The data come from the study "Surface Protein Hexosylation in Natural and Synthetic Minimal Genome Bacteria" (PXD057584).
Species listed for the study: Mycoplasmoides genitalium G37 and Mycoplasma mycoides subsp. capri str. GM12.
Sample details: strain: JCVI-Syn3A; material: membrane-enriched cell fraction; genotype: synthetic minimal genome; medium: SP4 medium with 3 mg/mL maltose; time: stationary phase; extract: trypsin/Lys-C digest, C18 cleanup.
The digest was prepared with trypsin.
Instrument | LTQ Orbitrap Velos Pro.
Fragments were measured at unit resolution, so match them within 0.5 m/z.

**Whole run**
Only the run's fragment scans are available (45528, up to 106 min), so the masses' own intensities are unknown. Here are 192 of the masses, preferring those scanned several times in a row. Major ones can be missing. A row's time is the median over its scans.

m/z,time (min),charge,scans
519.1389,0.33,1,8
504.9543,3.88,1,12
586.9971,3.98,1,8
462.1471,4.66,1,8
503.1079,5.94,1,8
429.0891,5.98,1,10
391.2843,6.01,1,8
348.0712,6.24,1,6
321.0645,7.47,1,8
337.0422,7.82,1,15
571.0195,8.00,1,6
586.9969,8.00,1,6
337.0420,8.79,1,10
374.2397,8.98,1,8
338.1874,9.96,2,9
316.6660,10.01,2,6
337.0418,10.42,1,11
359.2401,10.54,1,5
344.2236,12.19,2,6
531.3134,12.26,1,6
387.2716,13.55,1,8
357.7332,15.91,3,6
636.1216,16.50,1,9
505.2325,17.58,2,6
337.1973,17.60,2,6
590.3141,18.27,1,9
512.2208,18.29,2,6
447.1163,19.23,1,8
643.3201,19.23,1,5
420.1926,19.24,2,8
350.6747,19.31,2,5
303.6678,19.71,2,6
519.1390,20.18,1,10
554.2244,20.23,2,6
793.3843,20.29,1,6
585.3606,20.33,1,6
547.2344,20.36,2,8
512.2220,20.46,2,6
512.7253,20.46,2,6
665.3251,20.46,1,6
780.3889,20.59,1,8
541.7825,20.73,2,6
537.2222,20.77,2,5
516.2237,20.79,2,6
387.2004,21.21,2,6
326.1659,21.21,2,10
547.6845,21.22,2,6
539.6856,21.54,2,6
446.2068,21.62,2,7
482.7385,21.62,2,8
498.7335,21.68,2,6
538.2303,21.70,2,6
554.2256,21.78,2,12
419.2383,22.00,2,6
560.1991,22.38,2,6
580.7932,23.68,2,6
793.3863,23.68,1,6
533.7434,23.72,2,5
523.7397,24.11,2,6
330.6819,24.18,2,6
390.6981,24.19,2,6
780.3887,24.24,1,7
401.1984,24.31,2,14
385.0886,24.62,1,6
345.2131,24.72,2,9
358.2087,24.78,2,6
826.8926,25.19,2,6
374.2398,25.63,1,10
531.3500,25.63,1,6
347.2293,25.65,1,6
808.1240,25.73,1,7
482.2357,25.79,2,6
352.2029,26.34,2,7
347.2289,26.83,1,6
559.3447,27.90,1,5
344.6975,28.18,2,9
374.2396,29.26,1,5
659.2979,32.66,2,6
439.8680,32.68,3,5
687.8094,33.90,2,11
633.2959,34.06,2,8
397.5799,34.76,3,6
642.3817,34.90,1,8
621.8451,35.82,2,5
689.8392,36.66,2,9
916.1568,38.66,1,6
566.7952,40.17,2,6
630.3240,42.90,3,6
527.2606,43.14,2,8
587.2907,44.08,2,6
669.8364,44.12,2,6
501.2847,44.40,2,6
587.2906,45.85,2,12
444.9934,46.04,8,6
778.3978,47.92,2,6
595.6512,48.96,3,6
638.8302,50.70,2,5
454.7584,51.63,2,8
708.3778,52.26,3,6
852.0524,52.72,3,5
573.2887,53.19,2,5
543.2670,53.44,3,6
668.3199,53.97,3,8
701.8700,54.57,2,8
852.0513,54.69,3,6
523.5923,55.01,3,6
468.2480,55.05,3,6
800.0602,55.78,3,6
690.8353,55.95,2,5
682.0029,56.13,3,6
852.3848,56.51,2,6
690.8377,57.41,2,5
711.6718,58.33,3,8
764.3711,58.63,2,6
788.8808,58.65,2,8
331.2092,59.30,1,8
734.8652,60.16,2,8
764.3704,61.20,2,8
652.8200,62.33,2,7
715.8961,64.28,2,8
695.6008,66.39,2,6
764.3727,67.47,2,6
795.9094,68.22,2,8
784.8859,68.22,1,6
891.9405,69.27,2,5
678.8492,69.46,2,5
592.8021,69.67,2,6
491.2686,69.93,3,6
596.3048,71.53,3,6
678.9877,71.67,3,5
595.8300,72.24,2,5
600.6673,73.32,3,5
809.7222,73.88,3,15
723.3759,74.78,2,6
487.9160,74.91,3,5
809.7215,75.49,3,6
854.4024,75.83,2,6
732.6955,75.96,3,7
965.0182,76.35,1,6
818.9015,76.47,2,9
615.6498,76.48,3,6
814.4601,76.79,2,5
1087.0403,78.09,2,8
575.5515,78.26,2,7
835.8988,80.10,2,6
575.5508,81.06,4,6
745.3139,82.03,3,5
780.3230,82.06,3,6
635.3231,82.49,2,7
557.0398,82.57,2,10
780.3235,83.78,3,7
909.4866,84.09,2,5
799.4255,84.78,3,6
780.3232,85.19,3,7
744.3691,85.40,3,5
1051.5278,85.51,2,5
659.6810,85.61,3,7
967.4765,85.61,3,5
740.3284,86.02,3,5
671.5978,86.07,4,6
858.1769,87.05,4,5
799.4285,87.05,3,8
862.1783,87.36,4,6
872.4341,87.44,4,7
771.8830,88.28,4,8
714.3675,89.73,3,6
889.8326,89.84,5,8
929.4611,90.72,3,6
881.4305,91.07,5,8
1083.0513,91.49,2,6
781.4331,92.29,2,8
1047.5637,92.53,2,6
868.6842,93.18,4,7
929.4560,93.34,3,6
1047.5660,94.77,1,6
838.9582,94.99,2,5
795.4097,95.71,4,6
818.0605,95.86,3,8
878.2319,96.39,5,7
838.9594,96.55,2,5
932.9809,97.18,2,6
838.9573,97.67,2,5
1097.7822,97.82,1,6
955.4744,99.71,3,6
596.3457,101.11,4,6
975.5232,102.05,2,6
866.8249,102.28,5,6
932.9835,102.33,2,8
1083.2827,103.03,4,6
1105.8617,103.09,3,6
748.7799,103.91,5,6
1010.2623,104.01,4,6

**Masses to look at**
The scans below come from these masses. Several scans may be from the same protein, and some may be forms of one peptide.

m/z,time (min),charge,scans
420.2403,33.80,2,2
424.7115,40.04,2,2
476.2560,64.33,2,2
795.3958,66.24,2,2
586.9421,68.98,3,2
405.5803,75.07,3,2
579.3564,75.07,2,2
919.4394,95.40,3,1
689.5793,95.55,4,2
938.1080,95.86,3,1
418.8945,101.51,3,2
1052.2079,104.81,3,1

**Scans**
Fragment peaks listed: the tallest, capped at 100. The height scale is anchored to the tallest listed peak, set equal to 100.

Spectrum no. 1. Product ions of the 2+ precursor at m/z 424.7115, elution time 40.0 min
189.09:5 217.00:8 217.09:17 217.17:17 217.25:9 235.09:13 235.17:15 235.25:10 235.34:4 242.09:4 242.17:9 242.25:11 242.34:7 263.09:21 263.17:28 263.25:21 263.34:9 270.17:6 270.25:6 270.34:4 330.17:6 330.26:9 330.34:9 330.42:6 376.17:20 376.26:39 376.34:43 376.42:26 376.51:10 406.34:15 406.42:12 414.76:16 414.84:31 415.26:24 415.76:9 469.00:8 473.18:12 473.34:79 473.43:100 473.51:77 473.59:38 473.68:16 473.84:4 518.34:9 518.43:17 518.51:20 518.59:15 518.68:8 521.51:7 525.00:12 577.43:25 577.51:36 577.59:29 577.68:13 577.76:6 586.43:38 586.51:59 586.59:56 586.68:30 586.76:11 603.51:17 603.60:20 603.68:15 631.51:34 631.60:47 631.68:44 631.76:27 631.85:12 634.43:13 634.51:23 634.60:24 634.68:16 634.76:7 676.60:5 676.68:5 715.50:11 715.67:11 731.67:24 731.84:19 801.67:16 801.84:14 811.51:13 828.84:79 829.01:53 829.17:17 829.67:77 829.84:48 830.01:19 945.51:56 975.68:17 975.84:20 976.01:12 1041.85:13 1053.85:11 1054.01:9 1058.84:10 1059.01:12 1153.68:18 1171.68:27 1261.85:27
Match: no reliable match

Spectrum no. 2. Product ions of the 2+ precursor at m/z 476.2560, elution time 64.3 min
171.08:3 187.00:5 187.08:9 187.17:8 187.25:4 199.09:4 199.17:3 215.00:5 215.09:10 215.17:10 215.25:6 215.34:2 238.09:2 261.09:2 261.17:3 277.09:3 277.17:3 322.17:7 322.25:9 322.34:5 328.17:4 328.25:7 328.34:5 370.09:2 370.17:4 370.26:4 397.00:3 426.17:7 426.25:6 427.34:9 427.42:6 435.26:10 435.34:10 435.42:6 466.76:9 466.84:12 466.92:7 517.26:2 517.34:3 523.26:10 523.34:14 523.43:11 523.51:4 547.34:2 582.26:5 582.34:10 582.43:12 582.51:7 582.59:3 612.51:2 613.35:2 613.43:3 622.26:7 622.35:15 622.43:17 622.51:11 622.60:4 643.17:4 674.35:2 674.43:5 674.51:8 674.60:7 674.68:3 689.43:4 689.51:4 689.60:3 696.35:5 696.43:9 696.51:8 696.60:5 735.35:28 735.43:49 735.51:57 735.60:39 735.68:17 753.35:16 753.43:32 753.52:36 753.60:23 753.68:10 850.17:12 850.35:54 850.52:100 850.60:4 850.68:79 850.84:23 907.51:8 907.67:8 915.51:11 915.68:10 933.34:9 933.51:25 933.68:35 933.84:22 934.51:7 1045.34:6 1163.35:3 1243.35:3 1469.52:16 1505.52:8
Match: TPGNFIFR
Probability: 85%
Other candidates: anything else (prob. 15%)
Peak assignments: 850.52 [y7] | 753.52 [y6] | 582.43 [y4] | 435.26 [y3] | 322.25 [y2] | 696.43 [y5] | 199.09 [b2] | 370.17 [b4] | 613.43 [b6-NH3] | 517.34 [b5] | 171.08 [a2] | 612.51 [b6-H2O] | 238.09 [b3-H2O]

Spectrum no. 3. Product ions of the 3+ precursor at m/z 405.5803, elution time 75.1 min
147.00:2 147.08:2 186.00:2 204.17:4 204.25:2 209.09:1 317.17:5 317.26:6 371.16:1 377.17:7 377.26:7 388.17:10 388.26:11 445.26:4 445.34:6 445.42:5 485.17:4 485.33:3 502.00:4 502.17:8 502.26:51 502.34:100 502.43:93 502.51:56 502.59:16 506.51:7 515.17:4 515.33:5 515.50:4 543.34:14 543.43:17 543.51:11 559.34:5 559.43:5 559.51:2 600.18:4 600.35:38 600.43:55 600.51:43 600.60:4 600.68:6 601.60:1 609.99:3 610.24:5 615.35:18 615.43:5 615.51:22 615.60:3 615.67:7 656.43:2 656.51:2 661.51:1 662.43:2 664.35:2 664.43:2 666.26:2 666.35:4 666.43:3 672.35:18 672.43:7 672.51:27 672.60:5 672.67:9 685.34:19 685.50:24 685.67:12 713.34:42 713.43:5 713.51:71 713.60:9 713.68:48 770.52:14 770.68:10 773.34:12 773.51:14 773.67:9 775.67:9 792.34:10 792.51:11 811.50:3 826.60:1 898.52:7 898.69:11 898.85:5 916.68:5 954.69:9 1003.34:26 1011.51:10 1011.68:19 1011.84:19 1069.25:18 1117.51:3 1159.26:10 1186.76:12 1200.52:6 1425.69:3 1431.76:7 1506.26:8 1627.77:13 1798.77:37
Match: [+57.0215]-KLPFGIGQIGK
Probability: 25%
Other candidates: K[+57.0215]LPFGIGQIGK (prob. 10%); anything else (prob. 65%)
The doubt is over which residue is modified.
Peak assignments, taking the likeliest candidate: 502.34 [y5] | 713.51 [b6] | 600.43 [b5] | 672.51 [y7] | 615.51 [y6] | 1011.84 [b9] | 543.43 [b4] | 770.52 [b7] | 898.69 [b8] | 317.26 [y3] | 445.34 [y4] | 916.68 [y9] | 204.17 [y2] | 485.33 [y5-NH3]

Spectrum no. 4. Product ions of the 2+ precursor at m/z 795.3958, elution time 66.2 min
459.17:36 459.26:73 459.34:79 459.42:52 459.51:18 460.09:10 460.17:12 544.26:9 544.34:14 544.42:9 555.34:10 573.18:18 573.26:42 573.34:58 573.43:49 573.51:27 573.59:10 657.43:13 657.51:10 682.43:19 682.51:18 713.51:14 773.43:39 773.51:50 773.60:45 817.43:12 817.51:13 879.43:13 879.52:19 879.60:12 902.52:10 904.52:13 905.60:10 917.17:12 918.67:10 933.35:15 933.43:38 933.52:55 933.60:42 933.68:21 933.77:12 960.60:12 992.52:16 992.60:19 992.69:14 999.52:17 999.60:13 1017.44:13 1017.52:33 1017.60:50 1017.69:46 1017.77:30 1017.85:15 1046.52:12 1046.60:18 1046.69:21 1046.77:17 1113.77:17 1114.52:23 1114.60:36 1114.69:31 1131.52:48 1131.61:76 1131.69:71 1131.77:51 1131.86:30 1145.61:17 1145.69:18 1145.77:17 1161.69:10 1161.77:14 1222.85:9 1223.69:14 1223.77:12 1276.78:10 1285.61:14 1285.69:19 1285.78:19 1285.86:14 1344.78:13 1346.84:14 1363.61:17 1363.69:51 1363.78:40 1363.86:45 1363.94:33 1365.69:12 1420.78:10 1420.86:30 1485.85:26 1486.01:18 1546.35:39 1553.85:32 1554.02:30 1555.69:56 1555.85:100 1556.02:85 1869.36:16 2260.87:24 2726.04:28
Match: ILSDDLC[+57.0215]SLNPNTK
Probability: 90%
Other candidates: -
Peak assignments: 459.34 [y4] | 1131.61 [b10] | 573.34 [y5] | 933.52 [y8] | 1363.69 [y12] | 1017.60 [b9] | 773.51 [y7] | 1114.60 [b10-NH3] | 1046.69 [y9] | 682.43 [y12^2+] | 999.52 [b9-H2O] | 544.34 [b5] | 1161.77 [y10] | 657.43 [b6] | 817.51 [b7] | 904.52 [b8] | 555.34 [y5-H2O] | 1276.78 [y11]

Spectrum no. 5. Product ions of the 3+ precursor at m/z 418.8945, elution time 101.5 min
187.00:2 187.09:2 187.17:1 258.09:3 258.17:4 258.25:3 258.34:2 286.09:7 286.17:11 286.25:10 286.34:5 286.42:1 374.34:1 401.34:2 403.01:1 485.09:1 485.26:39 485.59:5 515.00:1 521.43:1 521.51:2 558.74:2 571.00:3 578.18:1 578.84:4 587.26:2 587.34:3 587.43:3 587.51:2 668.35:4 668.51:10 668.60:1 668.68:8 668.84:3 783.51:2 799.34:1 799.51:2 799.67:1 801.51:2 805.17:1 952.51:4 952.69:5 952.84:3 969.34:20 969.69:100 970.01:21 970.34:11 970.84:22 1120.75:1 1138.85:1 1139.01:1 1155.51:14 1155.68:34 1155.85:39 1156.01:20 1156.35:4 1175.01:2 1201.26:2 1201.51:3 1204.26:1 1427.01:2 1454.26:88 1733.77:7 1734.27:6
Match: VWWDFFVKK
Probability: 99%
Other candidates: -
Peak assignments: 969.69 [y7] | 485.26 [y7^2+] | 1155.85 [y8] | 286.17 [b2] | 668.51 [y5] | 587.34 [b4] | 521.51 [y4] | 783.51 [y6]

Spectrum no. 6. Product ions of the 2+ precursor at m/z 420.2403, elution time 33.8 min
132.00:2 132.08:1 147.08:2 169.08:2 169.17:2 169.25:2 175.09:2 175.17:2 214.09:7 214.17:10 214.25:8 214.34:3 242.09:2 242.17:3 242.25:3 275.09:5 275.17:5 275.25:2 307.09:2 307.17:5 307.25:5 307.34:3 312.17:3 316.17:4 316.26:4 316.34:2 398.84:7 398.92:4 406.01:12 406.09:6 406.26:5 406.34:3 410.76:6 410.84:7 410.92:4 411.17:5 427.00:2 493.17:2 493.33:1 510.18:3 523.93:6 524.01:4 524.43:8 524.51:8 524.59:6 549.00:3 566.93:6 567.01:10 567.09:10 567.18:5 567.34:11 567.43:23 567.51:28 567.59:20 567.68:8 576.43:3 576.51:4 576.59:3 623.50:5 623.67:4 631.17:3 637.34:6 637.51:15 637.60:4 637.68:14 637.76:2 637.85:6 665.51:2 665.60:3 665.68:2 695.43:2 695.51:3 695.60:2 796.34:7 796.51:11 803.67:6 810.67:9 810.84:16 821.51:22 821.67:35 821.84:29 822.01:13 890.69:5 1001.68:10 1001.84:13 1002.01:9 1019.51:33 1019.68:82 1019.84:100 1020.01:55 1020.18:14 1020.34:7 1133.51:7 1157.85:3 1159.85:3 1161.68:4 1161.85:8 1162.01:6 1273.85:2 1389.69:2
Match: SDLLVHR
Probability: 55%
Other candidates: anything else (prob. 45%)
Peak assignments: 637.51 [y5] | 524.51 [y4] | 316.17 [b3] | 312.17 [y2] | 510.18 [b5-H2O] | 665.51 [b6]

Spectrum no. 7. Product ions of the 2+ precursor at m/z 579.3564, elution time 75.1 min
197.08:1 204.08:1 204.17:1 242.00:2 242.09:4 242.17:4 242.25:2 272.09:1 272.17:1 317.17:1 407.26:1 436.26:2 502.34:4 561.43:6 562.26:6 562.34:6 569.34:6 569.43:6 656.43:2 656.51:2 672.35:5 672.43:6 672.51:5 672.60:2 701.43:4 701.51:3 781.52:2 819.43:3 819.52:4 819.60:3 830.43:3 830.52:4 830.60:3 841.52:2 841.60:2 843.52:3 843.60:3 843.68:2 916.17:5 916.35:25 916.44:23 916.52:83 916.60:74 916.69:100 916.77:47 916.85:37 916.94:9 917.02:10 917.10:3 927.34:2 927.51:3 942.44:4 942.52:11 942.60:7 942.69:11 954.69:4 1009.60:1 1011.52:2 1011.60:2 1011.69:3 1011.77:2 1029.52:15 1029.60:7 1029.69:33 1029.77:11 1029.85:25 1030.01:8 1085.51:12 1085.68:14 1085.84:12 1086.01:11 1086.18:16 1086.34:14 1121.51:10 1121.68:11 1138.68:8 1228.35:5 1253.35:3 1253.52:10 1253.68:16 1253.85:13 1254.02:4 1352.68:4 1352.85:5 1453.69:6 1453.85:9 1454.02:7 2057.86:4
Match: KLPFGIGQIGK
Probability: 90%
Other candidates: -
Peak assignments: 916.69 [y9] | 1029.69 [y10] | 672.43 [y7] | 502.34 [y5] | 954.69 [b9] | 242.17 [b2] | 819.52 [y8] | 1011.69 [b10] | 656.43 [b6] | 841.60 [b8] | 204.17 [y2]

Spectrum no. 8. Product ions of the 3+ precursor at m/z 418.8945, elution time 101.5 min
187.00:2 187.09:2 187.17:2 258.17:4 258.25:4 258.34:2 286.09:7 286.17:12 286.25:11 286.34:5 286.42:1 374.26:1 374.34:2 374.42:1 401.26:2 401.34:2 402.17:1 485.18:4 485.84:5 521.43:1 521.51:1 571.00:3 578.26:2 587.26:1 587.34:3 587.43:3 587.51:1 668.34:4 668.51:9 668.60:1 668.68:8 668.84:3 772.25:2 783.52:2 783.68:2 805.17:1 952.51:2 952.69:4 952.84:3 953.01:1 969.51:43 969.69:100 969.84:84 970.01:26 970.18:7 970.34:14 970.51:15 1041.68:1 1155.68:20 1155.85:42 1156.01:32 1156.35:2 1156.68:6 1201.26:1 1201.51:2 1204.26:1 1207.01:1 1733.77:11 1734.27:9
The same precursor as scan 5 and at about the same time. Shared peaks include scan 5's b2, b4, y4, y5, y6, y7 and y8.
Match: VWWDFFVKK
Probability: 90%
Other candidates: -
Peak assignments: 969.69 [y7] | 1155.85 [y8] | 286.17 [b2] | 668.51 [y5] | 587.43 [b4] | 783.52 [y6] | 521.43 [y4]

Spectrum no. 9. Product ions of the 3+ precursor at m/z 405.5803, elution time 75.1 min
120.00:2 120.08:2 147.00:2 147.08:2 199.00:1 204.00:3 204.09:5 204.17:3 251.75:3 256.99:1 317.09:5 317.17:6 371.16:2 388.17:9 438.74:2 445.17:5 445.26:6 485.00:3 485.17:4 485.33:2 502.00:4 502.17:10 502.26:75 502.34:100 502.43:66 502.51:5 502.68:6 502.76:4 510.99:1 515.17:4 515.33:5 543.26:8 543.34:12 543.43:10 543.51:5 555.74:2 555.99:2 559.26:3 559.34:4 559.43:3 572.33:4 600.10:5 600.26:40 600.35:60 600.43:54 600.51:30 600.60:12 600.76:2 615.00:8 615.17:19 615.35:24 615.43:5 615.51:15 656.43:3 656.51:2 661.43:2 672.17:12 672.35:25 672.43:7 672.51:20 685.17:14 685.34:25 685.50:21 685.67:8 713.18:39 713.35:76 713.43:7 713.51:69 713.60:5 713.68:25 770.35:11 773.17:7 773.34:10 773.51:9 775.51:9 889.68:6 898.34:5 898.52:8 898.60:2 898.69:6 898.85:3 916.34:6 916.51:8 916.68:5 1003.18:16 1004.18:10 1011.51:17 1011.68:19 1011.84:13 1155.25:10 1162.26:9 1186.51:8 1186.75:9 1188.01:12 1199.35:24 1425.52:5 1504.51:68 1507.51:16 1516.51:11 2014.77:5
Match: [+57.0215]-KLPFGIGQIGK
Probability: 25%
Other candidates: K[+57.0215]LPFGIGQIGK (prob. 10%); anything else (prob. 65%)
The doubt is over which residue is modified.
Peak assignments, taking the likeliest candidate: 502.34 [y5] | 713.35 [b6] | 600.35 [b5] | 672.35 [y7] | 615.35 [y6] | 1011.68 [b9] | 543.34 [b4] | 770.35 [b7] | 898.52 [b8] | 916.51 [y9] | 445.26 [y4] | 317.17 [y3] | 204.09 [y2] | 251.75 [y5^2+] | 147.00 [y1] | 485.33 [y5-NH3] | 120.08 [immonium F]

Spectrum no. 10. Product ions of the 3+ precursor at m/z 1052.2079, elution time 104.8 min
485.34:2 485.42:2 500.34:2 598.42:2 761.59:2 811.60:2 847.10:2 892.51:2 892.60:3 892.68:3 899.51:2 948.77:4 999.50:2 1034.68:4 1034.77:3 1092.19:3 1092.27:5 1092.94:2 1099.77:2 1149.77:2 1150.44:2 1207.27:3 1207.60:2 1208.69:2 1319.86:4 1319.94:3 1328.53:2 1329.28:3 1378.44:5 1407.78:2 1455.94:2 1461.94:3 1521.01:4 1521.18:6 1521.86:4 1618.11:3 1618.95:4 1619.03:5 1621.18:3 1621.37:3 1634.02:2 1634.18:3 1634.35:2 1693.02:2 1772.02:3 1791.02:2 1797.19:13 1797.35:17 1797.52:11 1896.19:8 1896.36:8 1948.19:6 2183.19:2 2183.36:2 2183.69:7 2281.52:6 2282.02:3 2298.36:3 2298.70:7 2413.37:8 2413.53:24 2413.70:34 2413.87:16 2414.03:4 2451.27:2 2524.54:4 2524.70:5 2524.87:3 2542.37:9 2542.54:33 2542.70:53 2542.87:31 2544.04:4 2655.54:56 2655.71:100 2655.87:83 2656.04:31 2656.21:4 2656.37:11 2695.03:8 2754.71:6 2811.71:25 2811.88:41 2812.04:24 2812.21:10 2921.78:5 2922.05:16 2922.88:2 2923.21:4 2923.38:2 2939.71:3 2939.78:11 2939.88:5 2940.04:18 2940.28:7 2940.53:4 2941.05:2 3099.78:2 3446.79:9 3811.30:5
Match: TNQGVLEDDSSIVYLRPETAQGIFINFK
Probability: 90%
Other candidates: -
Peak assignments: 2655.71 [y23] | 2542.70 [y22] | 2811.88 [y25] | 2413.70 [y21] | 1797.35 [y15] | 2939.78 [y26] | 1896.19 [y16] | 2298.70 [y20] | 1521.18 [y13] | 2281.52 [y20-NH3] | 2754.71 [y24] | 1092.27 [y19^2+] | 2921.78 [y26-H2O] | 1618.95 [b15-NH3 isotope] | 2524.54 [y22-H2O] | 1207.27 [y21^2+] | 1618.11 [b15-NH3] | 1634.18 [y14] | 1328.53 [y23^2+] | 1791.02 [b16] | 2183.36 [y19]

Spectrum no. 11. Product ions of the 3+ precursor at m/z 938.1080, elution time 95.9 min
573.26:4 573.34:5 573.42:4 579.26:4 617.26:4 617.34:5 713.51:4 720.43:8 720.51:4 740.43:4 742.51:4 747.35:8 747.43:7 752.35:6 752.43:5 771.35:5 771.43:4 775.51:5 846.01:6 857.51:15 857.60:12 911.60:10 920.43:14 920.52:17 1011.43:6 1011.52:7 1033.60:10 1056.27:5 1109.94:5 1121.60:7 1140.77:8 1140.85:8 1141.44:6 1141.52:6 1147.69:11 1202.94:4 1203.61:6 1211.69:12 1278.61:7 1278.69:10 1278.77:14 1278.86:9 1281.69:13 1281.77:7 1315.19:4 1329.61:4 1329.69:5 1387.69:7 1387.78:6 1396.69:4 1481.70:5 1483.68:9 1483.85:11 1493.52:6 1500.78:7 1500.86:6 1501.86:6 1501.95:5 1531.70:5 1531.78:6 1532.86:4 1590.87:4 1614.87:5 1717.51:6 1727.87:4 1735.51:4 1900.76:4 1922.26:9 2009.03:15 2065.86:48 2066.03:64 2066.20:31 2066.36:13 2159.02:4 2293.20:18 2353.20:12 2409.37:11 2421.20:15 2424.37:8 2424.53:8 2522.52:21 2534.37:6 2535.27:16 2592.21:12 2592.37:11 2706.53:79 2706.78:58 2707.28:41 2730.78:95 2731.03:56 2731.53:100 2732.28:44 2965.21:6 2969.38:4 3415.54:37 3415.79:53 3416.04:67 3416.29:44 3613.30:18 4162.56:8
Match: [+57.0215]-YGLENIGHFGLASDC[+57.0215]YTHFTSPIR
Probability: 30%
Other candidates: anything else (prob. 70%)
Peak assignments: 2066.03 [y18] | 2293.20 [y20] | 2535.27 [y22] | 857.51 [y7] | 2009.03 [y17] | 1281.69 [y10] | 2592.21 [y23] | 1211.69 [y21^2+] | 1483.85 [y12] | 1033.60 [y18^2+] | 720.43 [y6] | 747.35 [b6] | 1121.60 [y9] | 846.01 [y22^3+] | 1531.78 [b14] | 1329.69 [b12] | 617.34 [b5-NH3] | 742.51 [y12^2+] | 1396.69 [y11] | 573.42 [y5] | 1532.86 [b14 isotope]

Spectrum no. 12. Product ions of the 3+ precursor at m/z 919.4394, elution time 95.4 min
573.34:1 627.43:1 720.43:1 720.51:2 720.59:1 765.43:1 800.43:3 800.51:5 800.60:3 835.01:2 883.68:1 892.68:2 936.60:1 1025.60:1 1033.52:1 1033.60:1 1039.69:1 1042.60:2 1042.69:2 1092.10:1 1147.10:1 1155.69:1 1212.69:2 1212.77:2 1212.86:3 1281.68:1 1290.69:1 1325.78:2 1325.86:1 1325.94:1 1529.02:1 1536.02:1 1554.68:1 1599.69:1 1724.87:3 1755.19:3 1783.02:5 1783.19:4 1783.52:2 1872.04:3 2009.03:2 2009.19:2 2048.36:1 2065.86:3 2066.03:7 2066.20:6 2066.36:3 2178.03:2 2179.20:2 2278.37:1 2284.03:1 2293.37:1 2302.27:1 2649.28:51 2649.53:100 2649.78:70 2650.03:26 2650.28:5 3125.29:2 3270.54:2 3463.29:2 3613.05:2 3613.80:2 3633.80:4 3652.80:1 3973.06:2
Match: YGLENIGHFGLASDC[+57.0215]YTHFTSPIR via the M+1 peak
Probability: 90%
Other candidates: -
Peak assignments: 2066.03 [y18] | 1724.87 [y15] | 1872.04 [y16] | 2009.19 [y17] | 720.51 [y6] | 2293.37 [y20]

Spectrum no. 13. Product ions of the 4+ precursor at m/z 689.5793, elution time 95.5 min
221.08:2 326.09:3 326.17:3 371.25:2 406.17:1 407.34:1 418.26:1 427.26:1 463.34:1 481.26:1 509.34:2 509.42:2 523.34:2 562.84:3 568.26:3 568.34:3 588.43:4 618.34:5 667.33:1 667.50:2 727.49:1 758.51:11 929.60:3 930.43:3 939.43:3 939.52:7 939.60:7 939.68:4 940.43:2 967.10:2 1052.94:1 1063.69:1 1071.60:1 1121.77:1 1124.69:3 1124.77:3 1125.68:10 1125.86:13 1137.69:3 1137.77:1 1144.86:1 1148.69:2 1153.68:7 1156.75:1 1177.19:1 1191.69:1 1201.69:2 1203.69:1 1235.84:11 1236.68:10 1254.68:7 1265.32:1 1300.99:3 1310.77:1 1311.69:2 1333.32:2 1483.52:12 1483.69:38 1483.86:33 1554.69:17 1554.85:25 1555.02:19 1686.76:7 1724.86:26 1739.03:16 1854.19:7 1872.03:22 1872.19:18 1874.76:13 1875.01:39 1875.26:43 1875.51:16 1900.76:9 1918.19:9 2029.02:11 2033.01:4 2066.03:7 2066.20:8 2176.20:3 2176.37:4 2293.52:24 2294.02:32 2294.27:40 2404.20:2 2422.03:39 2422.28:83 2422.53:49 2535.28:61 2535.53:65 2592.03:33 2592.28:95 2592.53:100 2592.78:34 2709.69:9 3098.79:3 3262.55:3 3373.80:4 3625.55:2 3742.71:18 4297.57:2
Match: YGLENIGHFGLASDC[+57.0215]YTHFTSPIR
Probability: 90%
Other candidates: -
Peak assignments: 2592.53 [y23] | 2422.28 [y21] | 2535.53 [y22] | 1483.69 [y12] | 1724.86 [y15] | 1554.85 [y13] | 2293.52 [y20] | 1872.03 [y16] | 2066.20 [y18] | 1854.19 [y16-H2O] | 1254.68 [b12-H2O] | 1201.69 [b11] | 463.34 [b4] | 1121.77 [y9]

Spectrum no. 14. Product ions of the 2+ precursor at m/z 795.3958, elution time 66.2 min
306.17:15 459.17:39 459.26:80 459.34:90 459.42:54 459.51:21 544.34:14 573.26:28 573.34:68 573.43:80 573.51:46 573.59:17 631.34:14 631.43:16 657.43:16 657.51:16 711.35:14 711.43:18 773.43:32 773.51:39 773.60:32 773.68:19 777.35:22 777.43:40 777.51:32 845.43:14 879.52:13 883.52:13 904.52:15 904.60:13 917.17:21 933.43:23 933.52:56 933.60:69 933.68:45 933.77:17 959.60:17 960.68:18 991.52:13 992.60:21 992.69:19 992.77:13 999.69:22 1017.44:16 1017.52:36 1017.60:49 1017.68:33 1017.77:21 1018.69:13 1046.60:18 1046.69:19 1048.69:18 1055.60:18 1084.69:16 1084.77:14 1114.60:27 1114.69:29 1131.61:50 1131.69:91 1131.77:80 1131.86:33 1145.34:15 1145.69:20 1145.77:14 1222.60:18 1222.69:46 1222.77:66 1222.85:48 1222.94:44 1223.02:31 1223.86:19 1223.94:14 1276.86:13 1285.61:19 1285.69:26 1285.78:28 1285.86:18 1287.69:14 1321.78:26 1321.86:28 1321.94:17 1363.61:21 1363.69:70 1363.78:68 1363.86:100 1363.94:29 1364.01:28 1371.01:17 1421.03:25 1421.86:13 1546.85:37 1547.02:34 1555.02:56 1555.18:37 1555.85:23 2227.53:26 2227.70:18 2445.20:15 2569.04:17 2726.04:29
Same precursor as scan 4 and at about the same time. Recurring here: scan 4's b10, y4, y5, y7, y8, y9, y11 and y12.
Match: ILSDDLC[+57.0215]SLNPNTK
Probability: 90%
Other candidates: -
Peak assignments: 1363.86 [y12] | 1131.69 [b10] | 459.34 [y4] | 573.43 [y5] | 933.60 [y8] | 1017.60 [b9] | 773.51 [y7] | 1114.69 [b10-NH3] | 999.69 [b9-H2O] | 1046.69 [y9] | 657.51 [b6] | 904.52 [b8] | 544.34 [b5] | 1276.86 [y11]

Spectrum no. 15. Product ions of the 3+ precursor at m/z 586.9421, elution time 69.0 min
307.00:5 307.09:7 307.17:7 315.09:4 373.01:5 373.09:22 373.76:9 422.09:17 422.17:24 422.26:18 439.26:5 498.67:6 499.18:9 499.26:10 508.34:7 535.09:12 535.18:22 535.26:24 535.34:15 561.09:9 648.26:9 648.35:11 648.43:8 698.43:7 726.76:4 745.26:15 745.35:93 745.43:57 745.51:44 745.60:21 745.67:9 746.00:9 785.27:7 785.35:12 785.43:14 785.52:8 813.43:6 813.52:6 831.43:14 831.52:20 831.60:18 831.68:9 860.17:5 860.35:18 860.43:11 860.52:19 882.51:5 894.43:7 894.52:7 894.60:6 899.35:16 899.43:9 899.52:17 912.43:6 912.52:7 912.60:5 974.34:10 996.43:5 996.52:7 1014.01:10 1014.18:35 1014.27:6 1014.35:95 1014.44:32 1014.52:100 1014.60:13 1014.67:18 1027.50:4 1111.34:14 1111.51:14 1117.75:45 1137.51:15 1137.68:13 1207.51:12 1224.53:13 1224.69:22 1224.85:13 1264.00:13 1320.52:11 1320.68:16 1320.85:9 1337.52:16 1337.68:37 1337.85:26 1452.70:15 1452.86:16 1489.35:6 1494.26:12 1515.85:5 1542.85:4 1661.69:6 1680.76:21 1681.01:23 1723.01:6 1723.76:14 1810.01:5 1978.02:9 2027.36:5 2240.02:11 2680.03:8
Match: ASGHIDGFNDPLIDC[+57.0215]K
Probability: 99%
Other candidates: -
Peak assignments: 1014.52 [b10] | 745.35 [y6] | 1337.68 [b13] | 422.17 [y3] | 535.26 [y4] | 1224.69 [b12] | 860.52 [y7] | 899.52 [b9] | 1452.86 [b14] | 1320.68 [b13-NH3] | 785.43 [b8] | 1111.51 [b11] | 648.35 [y5] | 974.34 [y8] | 561.09 [y9^2+] | 307.09 [y2] | 996.52 [b10-H2O] | 498.67 [b10-H2O^2+] | 882.51 [b9-NH3] | 726.76 [b14^2+]

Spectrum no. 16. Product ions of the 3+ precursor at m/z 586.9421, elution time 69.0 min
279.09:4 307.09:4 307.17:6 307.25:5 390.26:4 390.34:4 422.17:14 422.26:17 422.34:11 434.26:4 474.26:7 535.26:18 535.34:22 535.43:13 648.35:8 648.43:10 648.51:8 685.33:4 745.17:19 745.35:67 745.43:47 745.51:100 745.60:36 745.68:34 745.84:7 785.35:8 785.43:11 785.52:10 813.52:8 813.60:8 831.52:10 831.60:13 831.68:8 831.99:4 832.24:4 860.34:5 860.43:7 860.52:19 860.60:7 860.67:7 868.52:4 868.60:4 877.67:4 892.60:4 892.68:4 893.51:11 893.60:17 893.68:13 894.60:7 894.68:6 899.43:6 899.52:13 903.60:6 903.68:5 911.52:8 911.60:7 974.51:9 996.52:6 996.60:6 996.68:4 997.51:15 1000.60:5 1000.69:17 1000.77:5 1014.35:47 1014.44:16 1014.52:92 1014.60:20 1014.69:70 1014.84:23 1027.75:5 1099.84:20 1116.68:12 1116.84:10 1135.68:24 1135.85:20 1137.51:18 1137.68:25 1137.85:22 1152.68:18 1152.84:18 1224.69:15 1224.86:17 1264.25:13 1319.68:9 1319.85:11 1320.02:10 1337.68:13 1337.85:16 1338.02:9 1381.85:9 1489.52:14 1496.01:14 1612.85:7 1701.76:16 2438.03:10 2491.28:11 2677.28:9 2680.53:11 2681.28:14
Same precursor as scan 15 and at about the same time. Recurring here: that scan's b13, y2, y3, y4, y5, y6, y7 and y8.
Match: ASGHIDGFNDPLIDC[+57.0215]K
Probability: 90%
Other candidates: -
Peak assignments: 745.51 [y6] | 1014.52 [b10] | 535.34 [y4] | 860.52 [y7] | 1224.86 [b12] | 422.26 [y3] | 1337.85 [b13] | 997.51 [b10-NH3] | 899.52 [b9] | 785.43 [b8] | 648.43 [y5] | 1319.68 [b13-H2O] | 974.51 [y8] | 1612.85 [b15] | 996.60 [b10-H2O] | 307.17 [y2]

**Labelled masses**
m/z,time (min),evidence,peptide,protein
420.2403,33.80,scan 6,SDLLVHR (uncertain),"rnr, if the peptide is right"
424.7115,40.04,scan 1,unknown,-
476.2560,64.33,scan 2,TPGNFIFR,glyQS
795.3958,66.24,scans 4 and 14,ILSDDLC[+57.0215]SLNPNTK,rnr
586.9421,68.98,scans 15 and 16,ASGHIDGFNDPLIDC[+57.0215]K,glyQS
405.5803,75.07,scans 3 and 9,[+57.0215]-KLPFGIGQIGK (only a guess),"glyQS, if the peptide is right"
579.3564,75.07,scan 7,KLPFGIGQIGK,glyQS
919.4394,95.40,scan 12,YGLENIGHFGLASDC[+57.0215]YTHFTSPIR via the M+1 peak,rnr
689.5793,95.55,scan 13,YGLENIGHFGLASDC[+57.0215]YTHFTSPIR,rnr
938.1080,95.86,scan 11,[+57.0215]-YGLENIGHFGLASDC[+57.0215]YTHFTSPIR (only a guess),"rnr, if the peptide is right"
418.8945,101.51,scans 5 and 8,VWWDFFVKK,glyQS
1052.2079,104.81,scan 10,TNQGVLEDDSSIVYLRPETAQGIFINFK,glyQS

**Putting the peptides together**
- Scans 2, 5, 7, 8, 10, 15 and 16: 5 peptides of Glycine--tRNA ligase (glyQS, Q6MTE4, Mycoplasma mycoides). These scans cover residues 48-56, 76-91, 151-178, 187-197 and 204-211 of its 456 residues. Scans 3 and 9 may belong here too.
- Scans 4, 12, 13 and 14: 2 peptides of Ribonuclease R (rnr, A0AAE2JSU7, Mycoplasma mycoides). These scans cover residues 319-332 and 535-558 of its 704 residues. Scans 6 and 11 may belong here too.